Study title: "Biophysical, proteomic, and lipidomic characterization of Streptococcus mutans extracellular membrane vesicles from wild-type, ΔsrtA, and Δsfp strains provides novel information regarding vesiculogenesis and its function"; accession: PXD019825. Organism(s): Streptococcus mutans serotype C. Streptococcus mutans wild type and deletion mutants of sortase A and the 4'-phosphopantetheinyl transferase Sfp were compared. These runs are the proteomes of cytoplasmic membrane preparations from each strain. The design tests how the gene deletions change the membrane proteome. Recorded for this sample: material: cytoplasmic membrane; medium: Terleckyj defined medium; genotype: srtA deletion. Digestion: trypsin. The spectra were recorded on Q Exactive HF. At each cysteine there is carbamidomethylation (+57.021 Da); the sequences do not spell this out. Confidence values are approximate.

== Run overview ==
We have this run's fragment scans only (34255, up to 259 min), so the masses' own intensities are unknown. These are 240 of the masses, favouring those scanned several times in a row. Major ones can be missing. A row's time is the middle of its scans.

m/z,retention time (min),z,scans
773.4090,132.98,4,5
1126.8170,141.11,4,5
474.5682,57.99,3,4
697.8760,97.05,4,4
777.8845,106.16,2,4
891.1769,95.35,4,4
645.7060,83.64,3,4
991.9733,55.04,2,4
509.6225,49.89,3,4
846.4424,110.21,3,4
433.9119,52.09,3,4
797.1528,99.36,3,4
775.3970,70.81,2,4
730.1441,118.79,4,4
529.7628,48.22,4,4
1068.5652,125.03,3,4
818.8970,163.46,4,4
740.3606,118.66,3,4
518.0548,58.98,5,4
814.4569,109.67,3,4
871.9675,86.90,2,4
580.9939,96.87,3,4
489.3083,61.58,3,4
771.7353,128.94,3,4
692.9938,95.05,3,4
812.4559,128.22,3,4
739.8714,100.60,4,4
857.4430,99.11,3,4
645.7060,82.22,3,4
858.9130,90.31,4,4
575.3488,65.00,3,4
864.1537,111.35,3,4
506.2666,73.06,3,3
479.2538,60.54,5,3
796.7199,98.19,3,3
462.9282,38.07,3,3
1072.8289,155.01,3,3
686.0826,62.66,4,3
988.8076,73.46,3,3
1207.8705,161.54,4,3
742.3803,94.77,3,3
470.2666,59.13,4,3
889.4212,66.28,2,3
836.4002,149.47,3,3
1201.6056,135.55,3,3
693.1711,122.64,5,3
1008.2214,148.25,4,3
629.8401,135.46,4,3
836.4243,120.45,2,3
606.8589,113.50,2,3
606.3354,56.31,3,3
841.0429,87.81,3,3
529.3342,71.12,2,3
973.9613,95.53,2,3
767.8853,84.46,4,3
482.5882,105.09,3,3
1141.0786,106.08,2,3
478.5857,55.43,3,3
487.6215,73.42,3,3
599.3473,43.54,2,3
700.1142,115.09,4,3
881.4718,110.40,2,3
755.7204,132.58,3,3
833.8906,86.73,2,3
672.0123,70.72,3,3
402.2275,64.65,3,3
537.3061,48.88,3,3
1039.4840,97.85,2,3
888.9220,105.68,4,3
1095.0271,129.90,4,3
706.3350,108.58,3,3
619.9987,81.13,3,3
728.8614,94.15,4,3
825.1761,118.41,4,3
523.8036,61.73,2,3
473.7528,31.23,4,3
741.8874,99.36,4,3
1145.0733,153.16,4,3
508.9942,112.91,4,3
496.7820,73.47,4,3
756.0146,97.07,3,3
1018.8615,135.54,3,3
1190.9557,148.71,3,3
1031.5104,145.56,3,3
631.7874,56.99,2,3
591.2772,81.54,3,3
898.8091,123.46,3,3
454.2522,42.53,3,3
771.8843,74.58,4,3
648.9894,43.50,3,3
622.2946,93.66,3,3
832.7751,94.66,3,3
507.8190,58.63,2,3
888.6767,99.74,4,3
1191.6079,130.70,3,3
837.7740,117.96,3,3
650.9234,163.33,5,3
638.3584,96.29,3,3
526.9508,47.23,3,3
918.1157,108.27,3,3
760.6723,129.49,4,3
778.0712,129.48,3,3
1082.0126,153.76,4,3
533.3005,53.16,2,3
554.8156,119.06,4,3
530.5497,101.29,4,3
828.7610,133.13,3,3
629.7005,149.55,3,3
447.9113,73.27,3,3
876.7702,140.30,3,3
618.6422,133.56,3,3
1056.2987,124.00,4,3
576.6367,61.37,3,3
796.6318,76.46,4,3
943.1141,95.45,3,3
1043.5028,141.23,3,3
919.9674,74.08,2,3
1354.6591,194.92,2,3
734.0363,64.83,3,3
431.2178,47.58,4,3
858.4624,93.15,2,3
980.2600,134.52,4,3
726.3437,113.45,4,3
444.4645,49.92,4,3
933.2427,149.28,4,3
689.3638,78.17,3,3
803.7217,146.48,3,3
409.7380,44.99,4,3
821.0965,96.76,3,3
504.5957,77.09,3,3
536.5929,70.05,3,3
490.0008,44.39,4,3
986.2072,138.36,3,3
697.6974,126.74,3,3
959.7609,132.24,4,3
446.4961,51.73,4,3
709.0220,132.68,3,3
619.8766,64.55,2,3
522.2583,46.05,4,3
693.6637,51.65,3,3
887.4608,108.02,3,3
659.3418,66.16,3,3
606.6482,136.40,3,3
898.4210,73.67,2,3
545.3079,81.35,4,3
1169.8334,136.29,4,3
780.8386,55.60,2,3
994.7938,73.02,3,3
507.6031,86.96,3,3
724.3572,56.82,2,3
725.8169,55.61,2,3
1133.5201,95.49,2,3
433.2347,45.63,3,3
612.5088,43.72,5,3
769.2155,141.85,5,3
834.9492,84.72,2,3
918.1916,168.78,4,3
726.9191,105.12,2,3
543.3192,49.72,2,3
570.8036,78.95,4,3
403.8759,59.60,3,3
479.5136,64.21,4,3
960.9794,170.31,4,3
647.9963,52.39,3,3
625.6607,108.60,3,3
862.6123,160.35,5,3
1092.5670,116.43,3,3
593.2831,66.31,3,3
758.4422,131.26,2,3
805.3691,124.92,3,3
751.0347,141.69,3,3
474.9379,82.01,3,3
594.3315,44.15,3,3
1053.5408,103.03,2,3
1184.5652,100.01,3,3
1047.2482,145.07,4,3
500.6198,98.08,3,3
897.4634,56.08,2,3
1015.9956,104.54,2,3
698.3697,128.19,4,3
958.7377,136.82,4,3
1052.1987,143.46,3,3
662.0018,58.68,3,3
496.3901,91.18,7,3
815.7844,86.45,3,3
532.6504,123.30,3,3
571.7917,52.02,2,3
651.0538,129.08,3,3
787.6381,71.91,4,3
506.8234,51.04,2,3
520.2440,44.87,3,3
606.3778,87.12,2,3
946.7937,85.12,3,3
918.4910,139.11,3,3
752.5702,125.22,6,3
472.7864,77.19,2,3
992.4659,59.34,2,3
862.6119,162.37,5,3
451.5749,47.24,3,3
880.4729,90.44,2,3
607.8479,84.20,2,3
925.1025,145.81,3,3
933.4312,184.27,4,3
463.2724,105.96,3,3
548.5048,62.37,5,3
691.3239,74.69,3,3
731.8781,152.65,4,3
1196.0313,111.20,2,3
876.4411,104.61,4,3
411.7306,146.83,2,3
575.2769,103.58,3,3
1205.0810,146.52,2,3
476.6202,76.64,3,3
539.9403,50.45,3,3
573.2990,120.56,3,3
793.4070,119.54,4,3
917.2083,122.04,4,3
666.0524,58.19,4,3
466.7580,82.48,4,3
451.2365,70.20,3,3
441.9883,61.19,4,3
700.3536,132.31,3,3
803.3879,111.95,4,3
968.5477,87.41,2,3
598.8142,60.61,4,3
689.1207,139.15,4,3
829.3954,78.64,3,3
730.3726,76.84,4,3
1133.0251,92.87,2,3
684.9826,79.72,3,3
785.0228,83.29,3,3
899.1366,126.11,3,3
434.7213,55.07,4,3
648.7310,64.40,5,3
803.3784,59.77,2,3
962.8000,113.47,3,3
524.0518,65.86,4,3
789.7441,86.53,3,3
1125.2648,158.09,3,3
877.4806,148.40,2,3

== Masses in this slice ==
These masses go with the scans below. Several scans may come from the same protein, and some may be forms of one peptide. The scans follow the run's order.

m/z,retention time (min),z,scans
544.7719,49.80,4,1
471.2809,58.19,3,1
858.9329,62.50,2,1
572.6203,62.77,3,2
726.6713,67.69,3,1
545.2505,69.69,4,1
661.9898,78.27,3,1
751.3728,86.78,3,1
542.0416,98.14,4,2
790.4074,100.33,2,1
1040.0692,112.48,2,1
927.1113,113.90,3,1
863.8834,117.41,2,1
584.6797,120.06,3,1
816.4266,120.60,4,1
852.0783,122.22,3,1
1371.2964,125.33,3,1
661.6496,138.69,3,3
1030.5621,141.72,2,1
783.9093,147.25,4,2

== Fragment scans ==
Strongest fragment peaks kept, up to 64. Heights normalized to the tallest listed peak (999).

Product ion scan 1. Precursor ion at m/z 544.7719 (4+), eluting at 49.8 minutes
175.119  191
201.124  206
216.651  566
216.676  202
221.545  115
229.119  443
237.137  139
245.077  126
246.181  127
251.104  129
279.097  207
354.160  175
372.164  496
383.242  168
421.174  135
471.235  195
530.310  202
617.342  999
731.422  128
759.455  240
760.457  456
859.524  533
Ion assignments:
617.34  y5
372.16  internal-SFH
279.10  b2
530.31  y4
471.24  internal-SFHV
383.24  y3
251.10  a2
246.18  y2
Matches:
1. YDENQEKPTLNNISFHVK	90%
From: Energy-coupling factor transporter ATP-binding protein EcfA1 (ecfA1, Q8DRR9)

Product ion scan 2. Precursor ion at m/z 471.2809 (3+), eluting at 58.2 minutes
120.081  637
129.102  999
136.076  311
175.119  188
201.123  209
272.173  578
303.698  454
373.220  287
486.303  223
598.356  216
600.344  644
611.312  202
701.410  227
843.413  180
Ion assignments:
600.34  y5
272.17  y2
373.22  y3
486.30  y4
598.36  b5
175.12  y1
Matches:
1. LKQLDLTNLTPR	98%
From: DNA mismatch repair protein MutS (mutS, Q8DRW8)

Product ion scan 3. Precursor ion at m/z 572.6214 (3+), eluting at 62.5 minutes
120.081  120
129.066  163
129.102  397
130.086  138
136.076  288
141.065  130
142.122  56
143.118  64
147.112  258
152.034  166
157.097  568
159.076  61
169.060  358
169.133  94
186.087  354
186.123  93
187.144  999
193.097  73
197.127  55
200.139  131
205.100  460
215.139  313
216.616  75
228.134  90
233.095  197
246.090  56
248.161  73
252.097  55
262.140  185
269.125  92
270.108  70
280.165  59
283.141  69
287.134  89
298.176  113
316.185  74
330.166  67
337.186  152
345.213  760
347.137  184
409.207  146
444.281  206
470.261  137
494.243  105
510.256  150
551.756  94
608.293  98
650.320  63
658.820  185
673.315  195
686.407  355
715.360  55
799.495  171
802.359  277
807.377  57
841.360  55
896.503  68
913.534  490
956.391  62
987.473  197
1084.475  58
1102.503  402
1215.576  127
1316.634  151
Ion assignments:
1102.50  y9
129.10  y1-H2O
169.06  b2-NH3
186.09  b2
136.08  immonium Y
802.36  y6
147.11  y1
987.47  y8
673.32  y5
262.14  y2
658.82  y11²⁺
1316.63  y11
510.26  y4
409.21  y3
130.09  y1-NH3
1215.58  y10
120.08  immonium F
298.18  internal-TIT-H2O
494.24  y8²⁺
608.29  y10²⁺
551.76  y9²⁺
269.13  b3-H2O
287.13  b3
316.19  internal-TIT
270.11  b3-NH3
330.17  internal-TID
1084.48  y9-H2O
715.36  y12²⁺
Matches:
1. GQTITIDGKEYTFDK	99%
From: Glucan-binding protein A (gbpA, A0A060N4E7)
Probable second peptide in the scan: TMNLLEVPTK/2 at m/z 573.32, with b2 233.10, y2 248.16, y3 345.21, b3 347.14, y4 444.28, y6 686.41, y7 799.50, y8 913.53

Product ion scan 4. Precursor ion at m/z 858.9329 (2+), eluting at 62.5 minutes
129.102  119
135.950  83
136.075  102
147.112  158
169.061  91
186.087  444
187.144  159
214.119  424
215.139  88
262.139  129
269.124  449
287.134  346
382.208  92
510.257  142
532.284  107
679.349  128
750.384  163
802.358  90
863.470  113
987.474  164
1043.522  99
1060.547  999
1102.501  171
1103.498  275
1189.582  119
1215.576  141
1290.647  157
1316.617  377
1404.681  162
Ion assignments:
269.12  b3-H2O
186.09  b2
287.13  b3
1103.50  y9 M+1
1102.50  y9
987.47  y8
187.14  internal-TI-CO
147.11  y1
510.26  y4
1215.58  y10
262.14  y2
129.10  y1-H2O
136.08  immonium Y
1043.52  b10
382.21  b4-H2O
169.06  b2-NH3
802.36  y6
215.14  internal-TI
Matches:
1. GQTITIDGKEYTFDK isolated at M+1	99%
From: Glucan-binding protein A (gbpA, A0A060N4E7)

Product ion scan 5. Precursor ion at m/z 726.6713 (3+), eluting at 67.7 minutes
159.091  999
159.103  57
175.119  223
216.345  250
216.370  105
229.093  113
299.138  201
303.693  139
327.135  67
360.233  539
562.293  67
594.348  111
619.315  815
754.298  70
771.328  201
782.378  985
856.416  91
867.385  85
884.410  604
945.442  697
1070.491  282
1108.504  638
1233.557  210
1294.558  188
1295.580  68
Ion assignments:
159.09  immonium W
782.38  y7
619.32  y6
945.44  y8
1108.50  y9
884.41  b7
360.23  y3
1070.49  b8
175.12  y1
1233.56  b9
299.14  internal-YY-CO
771.33  b6
856.42  a7
867.39  b7-NH3
754.30  b6-NH3
327.14  internal-YY
562.29  y5
Matches:
1. KYDYSNIWYYYGSDGKR	99%
From: Glucan-binding protein A (gbpA, A0A060N4E7)

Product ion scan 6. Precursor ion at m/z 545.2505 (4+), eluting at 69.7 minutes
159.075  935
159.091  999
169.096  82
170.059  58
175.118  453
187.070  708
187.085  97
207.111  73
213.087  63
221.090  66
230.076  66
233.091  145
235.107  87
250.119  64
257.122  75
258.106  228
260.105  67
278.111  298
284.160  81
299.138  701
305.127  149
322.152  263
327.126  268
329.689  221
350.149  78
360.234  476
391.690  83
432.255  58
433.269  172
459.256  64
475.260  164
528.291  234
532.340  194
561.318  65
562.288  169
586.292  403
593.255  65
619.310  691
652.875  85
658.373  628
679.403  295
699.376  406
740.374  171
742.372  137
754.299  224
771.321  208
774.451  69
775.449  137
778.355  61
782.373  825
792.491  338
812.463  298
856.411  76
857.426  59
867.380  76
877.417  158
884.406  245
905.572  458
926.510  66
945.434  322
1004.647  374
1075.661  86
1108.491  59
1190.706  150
The same neutral mass as scan 5, in a different charge state, but 2 min later. Recurring here: scan 5's b7, y1, y3, y5, y6, y7, y8 and y9.
Ion assignments:
159.09  y4³⁺
782.37  y7
619.31  y6
360.23  y3
175.12  y1
945.43  y8
884.41  b7
754.30  b6-NH3
771.32  b6
562.29  y5
475.26  y4
391.69  y7²⁺
867.38  b7-NH3
856.41  a7
207.11  y6³⁺
1108.49  y9
Matches:
1. KYDYSNIWYYYGSDGKR	90%
From: Glucan-binding protein A (gbpA, A0A060N4E7)

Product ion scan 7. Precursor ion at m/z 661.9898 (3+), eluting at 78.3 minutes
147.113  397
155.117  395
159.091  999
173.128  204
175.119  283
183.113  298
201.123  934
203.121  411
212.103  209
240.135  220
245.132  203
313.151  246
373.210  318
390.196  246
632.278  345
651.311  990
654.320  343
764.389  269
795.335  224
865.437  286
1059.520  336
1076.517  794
Ion assignments:
651.31  y5
1076.52  y9
203.12  a2
147.11  y1
632.28  b6
1059.52  y9-NH3
865.44  y7
764.39  y6
313.15  internal-PNT
390.20  y3
795.34  b7
212.10  internal-PN
Matches:
1. VMGSQEYIPNTINFDQK	99%
From: DNA mismatch repair protein MutS (mutS, Q8DRW8)

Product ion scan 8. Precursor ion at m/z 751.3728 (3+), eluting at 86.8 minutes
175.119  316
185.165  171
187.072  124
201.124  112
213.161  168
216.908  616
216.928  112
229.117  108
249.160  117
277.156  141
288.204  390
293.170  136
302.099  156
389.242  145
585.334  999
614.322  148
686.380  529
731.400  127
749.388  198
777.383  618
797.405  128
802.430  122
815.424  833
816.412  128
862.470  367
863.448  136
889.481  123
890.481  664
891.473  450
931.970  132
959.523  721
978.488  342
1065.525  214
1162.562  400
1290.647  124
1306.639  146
Ion assignments:
585.33  y5
815.42  y7
686.38  y6
1162.56  y10
288.20  y2
978.49  y8
175.12  y1
1065.53  y9
302.10  internal-DEG
1306.64  y12
277.16  internal-YI
293.17  y5²⁺
797.41  y7-H2O
187.07  internal-EG
249.16  internal-YI-CO
201.12  a2
229.12  b2
Matches:
1. LDEGVYIGVSGPSYETPAEIR	99%
From: Purine nucleoside phosphorylase (IGS65_002175, A0AAX1K3F8)

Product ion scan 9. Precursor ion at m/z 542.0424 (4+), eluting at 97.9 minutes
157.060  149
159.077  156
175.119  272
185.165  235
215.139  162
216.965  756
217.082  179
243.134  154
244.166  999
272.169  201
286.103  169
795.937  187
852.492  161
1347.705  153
Ion assignments:
244.17  y2
795.94  y13²⁺
852.49  y14²⁺
159.08  b2
Matches:
1. ASSSEIEELKDQLLQHLPK	60%
From: HIT family protein (IGS65_006130, A0AAX1K1B9), if the peptide is right

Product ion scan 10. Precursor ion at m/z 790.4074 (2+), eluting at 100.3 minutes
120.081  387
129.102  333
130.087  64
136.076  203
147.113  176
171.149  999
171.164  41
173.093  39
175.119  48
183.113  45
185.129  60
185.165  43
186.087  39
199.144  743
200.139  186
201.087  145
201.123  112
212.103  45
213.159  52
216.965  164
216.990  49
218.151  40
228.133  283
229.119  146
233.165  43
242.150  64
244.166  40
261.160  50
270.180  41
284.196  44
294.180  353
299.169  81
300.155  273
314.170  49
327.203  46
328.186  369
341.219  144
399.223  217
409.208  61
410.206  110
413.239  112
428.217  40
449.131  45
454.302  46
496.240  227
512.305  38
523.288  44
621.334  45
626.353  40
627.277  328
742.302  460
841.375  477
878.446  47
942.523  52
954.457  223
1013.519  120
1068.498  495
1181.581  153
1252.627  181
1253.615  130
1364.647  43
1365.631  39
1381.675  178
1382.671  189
Ion assignments:
171.15  a2
199.14  b2
1068.50  y9
841.38  y7
742.30  y6
120.08  immonium F
328.19  b3
294.18  y2
129.10  y1-H2O
627.28  y5
228.13  internal-LN
300.16  internal-VEA
496.24  y4
954.46  y8
399.22  b4
1382.67  y12 M+1
200.14  internal-LN-CO
1252.63  y11
1381.68  y12
147.11  y1
1181.58  y10
229.12  internal-VE
201.09  internal-EA
341.22  internal-LNL
413.24  internal-VEAL
201.12  internal-VE-CO
299.17  internal-ALN
130.09  y1-NH3
409.21  y3
185.13  internal-AL
213.16  internal-LV
314.17  internal-EAL
327.20  internal-NLV
449.13  internal-DMSD
185.17  internal-LV-CO
1364.65  y12-NH3
626.35  b6
173.09  internal-EA-CO
512.31  b5
Matches:
1. VVEALNLVDMSDFK	99%
From: Energy-coupling factor transporter ATP-binding protein EcfA1 (ecfA1, Q8DRR9)

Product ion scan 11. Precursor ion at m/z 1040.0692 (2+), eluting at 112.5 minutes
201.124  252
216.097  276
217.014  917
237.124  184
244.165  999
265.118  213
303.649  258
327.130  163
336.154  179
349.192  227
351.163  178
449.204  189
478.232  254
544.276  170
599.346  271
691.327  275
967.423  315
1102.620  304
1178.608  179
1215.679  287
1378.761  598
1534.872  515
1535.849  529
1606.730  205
Ion assignments: none made
Matches: unknown

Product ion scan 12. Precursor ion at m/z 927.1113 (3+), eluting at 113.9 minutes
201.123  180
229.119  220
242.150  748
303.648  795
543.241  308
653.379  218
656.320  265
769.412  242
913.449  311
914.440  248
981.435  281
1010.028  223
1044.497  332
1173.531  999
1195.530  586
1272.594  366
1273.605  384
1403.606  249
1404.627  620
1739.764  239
Ion assignments:
1173.53  y10
242.15  b3
1273.61  y11 M+1
1272.59  y11
1044.50  y9
913.45  b10
543.24  b6
656.32  b7
769.41  b8
229.12  internal-DL
653.38  y6
201.12  internal-IS
Matches:
1. IGAADDLISGQSTFMVEMMEANHAIK	90%
From: DNA mismatch repair protein MutS (mutS, Q8DRW8)

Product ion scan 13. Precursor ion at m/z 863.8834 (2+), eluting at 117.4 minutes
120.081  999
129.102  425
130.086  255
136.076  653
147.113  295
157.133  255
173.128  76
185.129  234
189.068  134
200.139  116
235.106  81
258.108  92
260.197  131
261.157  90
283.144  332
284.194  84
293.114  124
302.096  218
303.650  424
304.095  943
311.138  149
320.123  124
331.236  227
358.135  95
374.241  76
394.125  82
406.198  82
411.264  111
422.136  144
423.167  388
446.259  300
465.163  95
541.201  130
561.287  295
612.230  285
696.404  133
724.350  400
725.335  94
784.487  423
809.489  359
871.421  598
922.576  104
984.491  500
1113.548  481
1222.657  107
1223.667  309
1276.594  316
Ion assignments:
120.08  immonium F
304.10  b3
136.08  immonium Y
871.42  y7
984.49  y8
1113.55  y9
129.10  y1-H2O
724.35  y6
283.14  internal-FY-CO
1276.59  y10
446.26  y4
561.29  y5
147.11  y1
157.13  internal-AI-CO
130.09  y1-NH3
185.13  internal-AI
331.24  y3
302.10  internal-DDA
311.14  internal-FY
189.07  b2
260.20  y2
293.11  internal-YE
320.12  internal-GDF
465.16  internal-YDDA
261.16  internal-LF
394.13  internal-YDD
406.20  internal-YEL
Matches:
1. MGDFYELFYDDAIK	99%
From: DNA mismatch repair protein MutS (mutS, Q8DRW8)

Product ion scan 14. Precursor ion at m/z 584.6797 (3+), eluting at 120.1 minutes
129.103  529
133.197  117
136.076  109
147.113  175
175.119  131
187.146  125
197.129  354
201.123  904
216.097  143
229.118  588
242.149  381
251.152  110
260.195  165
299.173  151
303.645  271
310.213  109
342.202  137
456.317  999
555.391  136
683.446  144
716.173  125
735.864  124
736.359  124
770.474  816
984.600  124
Ion assignments:
456.32  y4
201.12  a2
770.47  y7
229.12  b2
129.10  y1-H2O
242.15  internal-LQ
197.13  internal-VP
147.11  y1
260.20  y2
299.17  internal-QLG
683.45  y6
216.10  internal-SQ
342.20  b3
555.39  y5
984.60  y9
310.21  internal-PVI
Matches:
1. DLLQLGQTLSQVPVIK	99%
From: DNA mismatch repair protein MutS (mutS, Q8DRW8)

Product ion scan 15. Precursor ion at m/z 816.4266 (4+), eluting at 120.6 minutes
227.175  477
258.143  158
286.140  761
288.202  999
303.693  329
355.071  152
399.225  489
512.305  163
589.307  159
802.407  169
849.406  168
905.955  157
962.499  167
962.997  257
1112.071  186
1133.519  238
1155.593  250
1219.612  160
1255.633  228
Ion assignments:
288.20  y2
286.14  internal-IDG
399.23  b4
227.18  b2
963.00  y16²⁺ M+1
1133.52  y9
802.41  y6
849.41  y14²⁺
962.50  y16²⁺
512.31  b5
1219.61  y21²⁺
589.31  y4
905.96  y15²⁺
Matches:
1. LIDGLLEAESGQILIEGHKLSEDNVWDIR	90%
From: Energy-coupling factor transporter ATP-binding protein EcfA1 (ecfA1, Q8DRR9)

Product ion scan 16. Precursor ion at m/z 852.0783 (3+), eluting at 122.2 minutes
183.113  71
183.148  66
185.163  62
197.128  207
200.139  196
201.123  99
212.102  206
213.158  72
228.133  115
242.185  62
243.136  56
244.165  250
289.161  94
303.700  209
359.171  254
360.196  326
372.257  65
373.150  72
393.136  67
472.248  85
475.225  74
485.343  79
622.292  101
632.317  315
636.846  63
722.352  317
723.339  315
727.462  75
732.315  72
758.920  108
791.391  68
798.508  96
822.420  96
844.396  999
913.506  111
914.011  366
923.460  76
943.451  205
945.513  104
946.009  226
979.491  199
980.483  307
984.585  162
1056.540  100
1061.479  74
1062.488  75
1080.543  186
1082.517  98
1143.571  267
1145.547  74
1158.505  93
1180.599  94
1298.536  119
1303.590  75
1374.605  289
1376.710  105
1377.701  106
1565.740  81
Ion assignments:
844.40  y6
632.32  y4
1143.57  y9
943.45  y7
1298.54  b11
1056.54  y8
Matches:
1. DGYYFHVTNSNLSLVPDYFFR	90%
From: DNA mismatch repair protein MutS (mutS, Q8DRW8)
Probable second peptide in the scan: GEWFLFDHNGVAVTGTVTFNGQR/3 at m/z 851.42, with y3 360.20, b3 373.15, y6 722.35, y9 979.49

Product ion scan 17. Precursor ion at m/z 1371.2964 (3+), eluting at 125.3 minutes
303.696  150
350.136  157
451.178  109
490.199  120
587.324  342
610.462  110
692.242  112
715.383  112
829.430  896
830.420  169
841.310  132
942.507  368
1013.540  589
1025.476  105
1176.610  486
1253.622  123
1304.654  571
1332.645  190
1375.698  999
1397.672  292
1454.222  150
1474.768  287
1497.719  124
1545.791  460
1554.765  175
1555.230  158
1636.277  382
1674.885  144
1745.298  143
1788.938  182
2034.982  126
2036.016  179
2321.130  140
Ion assignments: none made
Matches: no peptide assigned

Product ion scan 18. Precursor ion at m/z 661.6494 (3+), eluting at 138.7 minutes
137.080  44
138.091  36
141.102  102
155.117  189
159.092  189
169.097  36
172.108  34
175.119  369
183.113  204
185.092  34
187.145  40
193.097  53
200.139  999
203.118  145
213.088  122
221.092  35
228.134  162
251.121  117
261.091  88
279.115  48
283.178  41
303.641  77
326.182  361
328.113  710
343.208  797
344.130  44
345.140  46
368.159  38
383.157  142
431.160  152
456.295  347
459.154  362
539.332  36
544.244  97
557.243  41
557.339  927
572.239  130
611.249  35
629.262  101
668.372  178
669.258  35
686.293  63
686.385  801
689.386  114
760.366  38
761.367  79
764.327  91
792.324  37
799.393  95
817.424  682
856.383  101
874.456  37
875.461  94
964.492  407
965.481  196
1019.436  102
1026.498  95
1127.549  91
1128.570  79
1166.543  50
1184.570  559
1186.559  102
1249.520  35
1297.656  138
Ion assignments:
200.14  a2
557.34  y5
686.39  y6
343.21  y3
328.11  internal-PDD
817.42  y7
1184.57  y10
964.49  y8
175.12  y1
459.15  internal-PDDM
326.18  y3-NH3
456.30  y4
668.37  y6-H2O
228.13  b2
1297.66  y11
572.24  internal-PDDMI
213.09  internal-PD
251.12  internal-FM-CO
1019.44  b9
141.10  internal-PA-CO
629.26  internal-PDDMIG
856.38  b8
1127.55  y9
261.09  internal-ME
686.29  b6
193.10  internal-GY-CO
1166.54  y10-H2O
279.12  internal-FM
368.16  internal-GYF
539.33  y5-H2O
169.10  internal-PA
221.09  internal-GY
669.26  b6-NH3
172.11  y3²⁺
185.09  internal-PD-CO
Matches:
1. NLPDDMIGYFMETLPAR	99%
From: Nitroreductase (SMU_1240c, Q8DTT3)

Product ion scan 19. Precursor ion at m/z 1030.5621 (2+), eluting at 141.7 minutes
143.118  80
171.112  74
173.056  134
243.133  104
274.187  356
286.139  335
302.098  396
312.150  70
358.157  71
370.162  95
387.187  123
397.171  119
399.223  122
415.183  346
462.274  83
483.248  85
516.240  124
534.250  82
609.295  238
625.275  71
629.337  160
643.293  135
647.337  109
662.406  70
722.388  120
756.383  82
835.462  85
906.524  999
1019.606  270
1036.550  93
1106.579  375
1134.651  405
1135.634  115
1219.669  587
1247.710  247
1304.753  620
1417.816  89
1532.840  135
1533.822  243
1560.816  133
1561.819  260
Ion assignments:
906.52  y8
1304.75  y12
1134.65  y10
302.10  b3
415.18  b4
286.14  internal-DLG
1019.61  y9
1247.71  y11
643.29  b6
1532.84  y14
173.06  b2
387.19  a4
399.22  internal-LDLG
397.17  b4-H2O
647.34  internal-PFTSTI
243.13  internal-EL
1417.82  y13
756.38  b7
143.12  internal-LG-CO
171.11  internal-LG
358.16  internal-DEL
625.28  b6-H2O
662.41  y6
Matches:
1. GDELLDLGLDIPFTSTIIK	99%
From: Energy-coupling factor transporter ATP-binding protein EcfA1 (ecfA1, Q8DRR9)

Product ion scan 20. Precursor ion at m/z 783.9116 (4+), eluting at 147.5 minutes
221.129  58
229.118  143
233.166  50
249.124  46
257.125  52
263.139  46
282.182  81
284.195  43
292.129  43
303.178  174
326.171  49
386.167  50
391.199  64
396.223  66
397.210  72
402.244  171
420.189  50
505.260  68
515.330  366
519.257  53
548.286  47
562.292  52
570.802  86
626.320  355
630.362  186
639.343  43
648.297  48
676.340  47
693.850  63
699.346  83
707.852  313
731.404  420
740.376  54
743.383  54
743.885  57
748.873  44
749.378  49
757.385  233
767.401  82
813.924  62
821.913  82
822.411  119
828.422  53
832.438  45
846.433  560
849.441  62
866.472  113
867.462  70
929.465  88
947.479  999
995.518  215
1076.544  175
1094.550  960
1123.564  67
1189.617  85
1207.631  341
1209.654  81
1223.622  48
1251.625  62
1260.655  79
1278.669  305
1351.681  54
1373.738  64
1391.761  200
Ion assignments:
947.48  y8
1094.55  y9
846.43  y7
731.40  y6
515.33  y4
1207.63  y10
1278.67  y11
995.52  b9
1391.76  y12
630.36  y5
1076.54  y9-H2O
303.18  y2
402.24  y3
229.12  b2
822.41  b15²⁺ M+1
929.47  y8-H2O
1189.62  y10-H2O
821.91  b15²⁺
282.18  internal-LPA
1260.66  y11-H2O
397.21  b4
867.46  b8
396.22  internal-PALN
1373.74  y12-H2O
391.20  internal-QYV
849.44  b8-H2O
221.13  internal-FT-CO
1351.68  b13
740.38  b14²⁺
828.42  y7-H2O
257.13  internal-GAQ
420.19  internal-GAQY
386.17  internal-EGAQ
326.17  b3
1223.62  b11
676.34  b13²⁺
263.14  internal-YV
249.12  internal-FT
284.20  internal-VIA
292.13  internal-QY
639.34  internal-PALNKD
Matches:
1. DLPALNKDQVEGAQYVIALFTDTDLVQR	99%
From: Nitroreductase (SMU_1240c, Q8DTT3)

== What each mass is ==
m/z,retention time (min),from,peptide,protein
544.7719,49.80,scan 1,YDENQEKPTLNNISFHVK,ecfA1
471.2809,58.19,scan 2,LKQLDLTNLTPR,mutS
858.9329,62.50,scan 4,GQTITIDGKEYTFDK isolated at M+1,gbpA
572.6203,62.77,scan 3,GQTITIDGKEYTFDK,gbpA
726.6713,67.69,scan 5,KYDYSNIWYYYGSDGKR,gbpA
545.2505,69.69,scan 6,KYDYSNIWYYYGSDGKR,gbpA
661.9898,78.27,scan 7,VMGSQEYIPNTINFDQK,mutS
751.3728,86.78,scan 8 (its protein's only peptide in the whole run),LDEGVYIGVSGPSYETPAEIR,Purine nucleoside phosphorylase (A0AAX1K3F8) (rests on one peptide)
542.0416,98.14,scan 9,ASSSEIEELKDQLLQHLPK (uncertain),"HIT family protein (A0AAX1K1B9), if the peptide is right"
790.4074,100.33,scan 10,VVEALNLVDMSDFK,ecfA1
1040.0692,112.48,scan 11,unknown,-
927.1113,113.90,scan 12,IGAADDLISGQSTFMVEMMEANHAIK,mutS
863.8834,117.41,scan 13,MGDFYELFYDDAIK,mutS
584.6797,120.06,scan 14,DLLQLGQTLSQVPVIK,mutS
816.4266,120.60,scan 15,LIDGLLEAESGQILIEGHKLSEDNVWDIR,ecfA1
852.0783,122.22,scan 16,DGYYFHVTNSNLSLVPDYFFR,mutS
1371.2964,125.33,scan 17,unknown,-
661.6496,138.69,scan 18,NLPDDMIGYFMETLPAR,Nitroreductase (Q8DTT3)
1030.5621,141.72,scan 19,GDELLDLGLDIPFTSTIIK,ecfA1
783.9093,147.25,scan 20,DLPALNKDQVEGAQYVIALFTDTDLVQR,Nitroreductase (Q8DTT3)

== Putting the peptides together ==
- Scans 1, 10, 15 and 19: 4 peptides of Energy-coupling factor transporter ATP-binding protein EcfA1 (ecfA1, Q8DRR9). These scans cover residues 15-32, 53-81, 122-135 and 232-250 of its 280 residues.
- Scans 2, 7, 12, 13, 14 and 16: 6 peptides of DNA mismatch repair protein MutS (mutS, Q8DRW8). These scans cover residues 29-42, 351-366, 458-478, 578-594, 645-670 and 825-836 of its 849 residues.
- Scans 3, 4, 5 and 6: 2 peptides of Glucan-binding protein A (gbpA, A0A060N4E7). These scans cover residues 498-514 and 541-555 of its 564 residues.
- Scans 18 and 20: 2 peptides of Nitroreductase (SMU_1240c, Q8DTT3). These scans cover residues 60-87 and 98-114 of its 200 residues.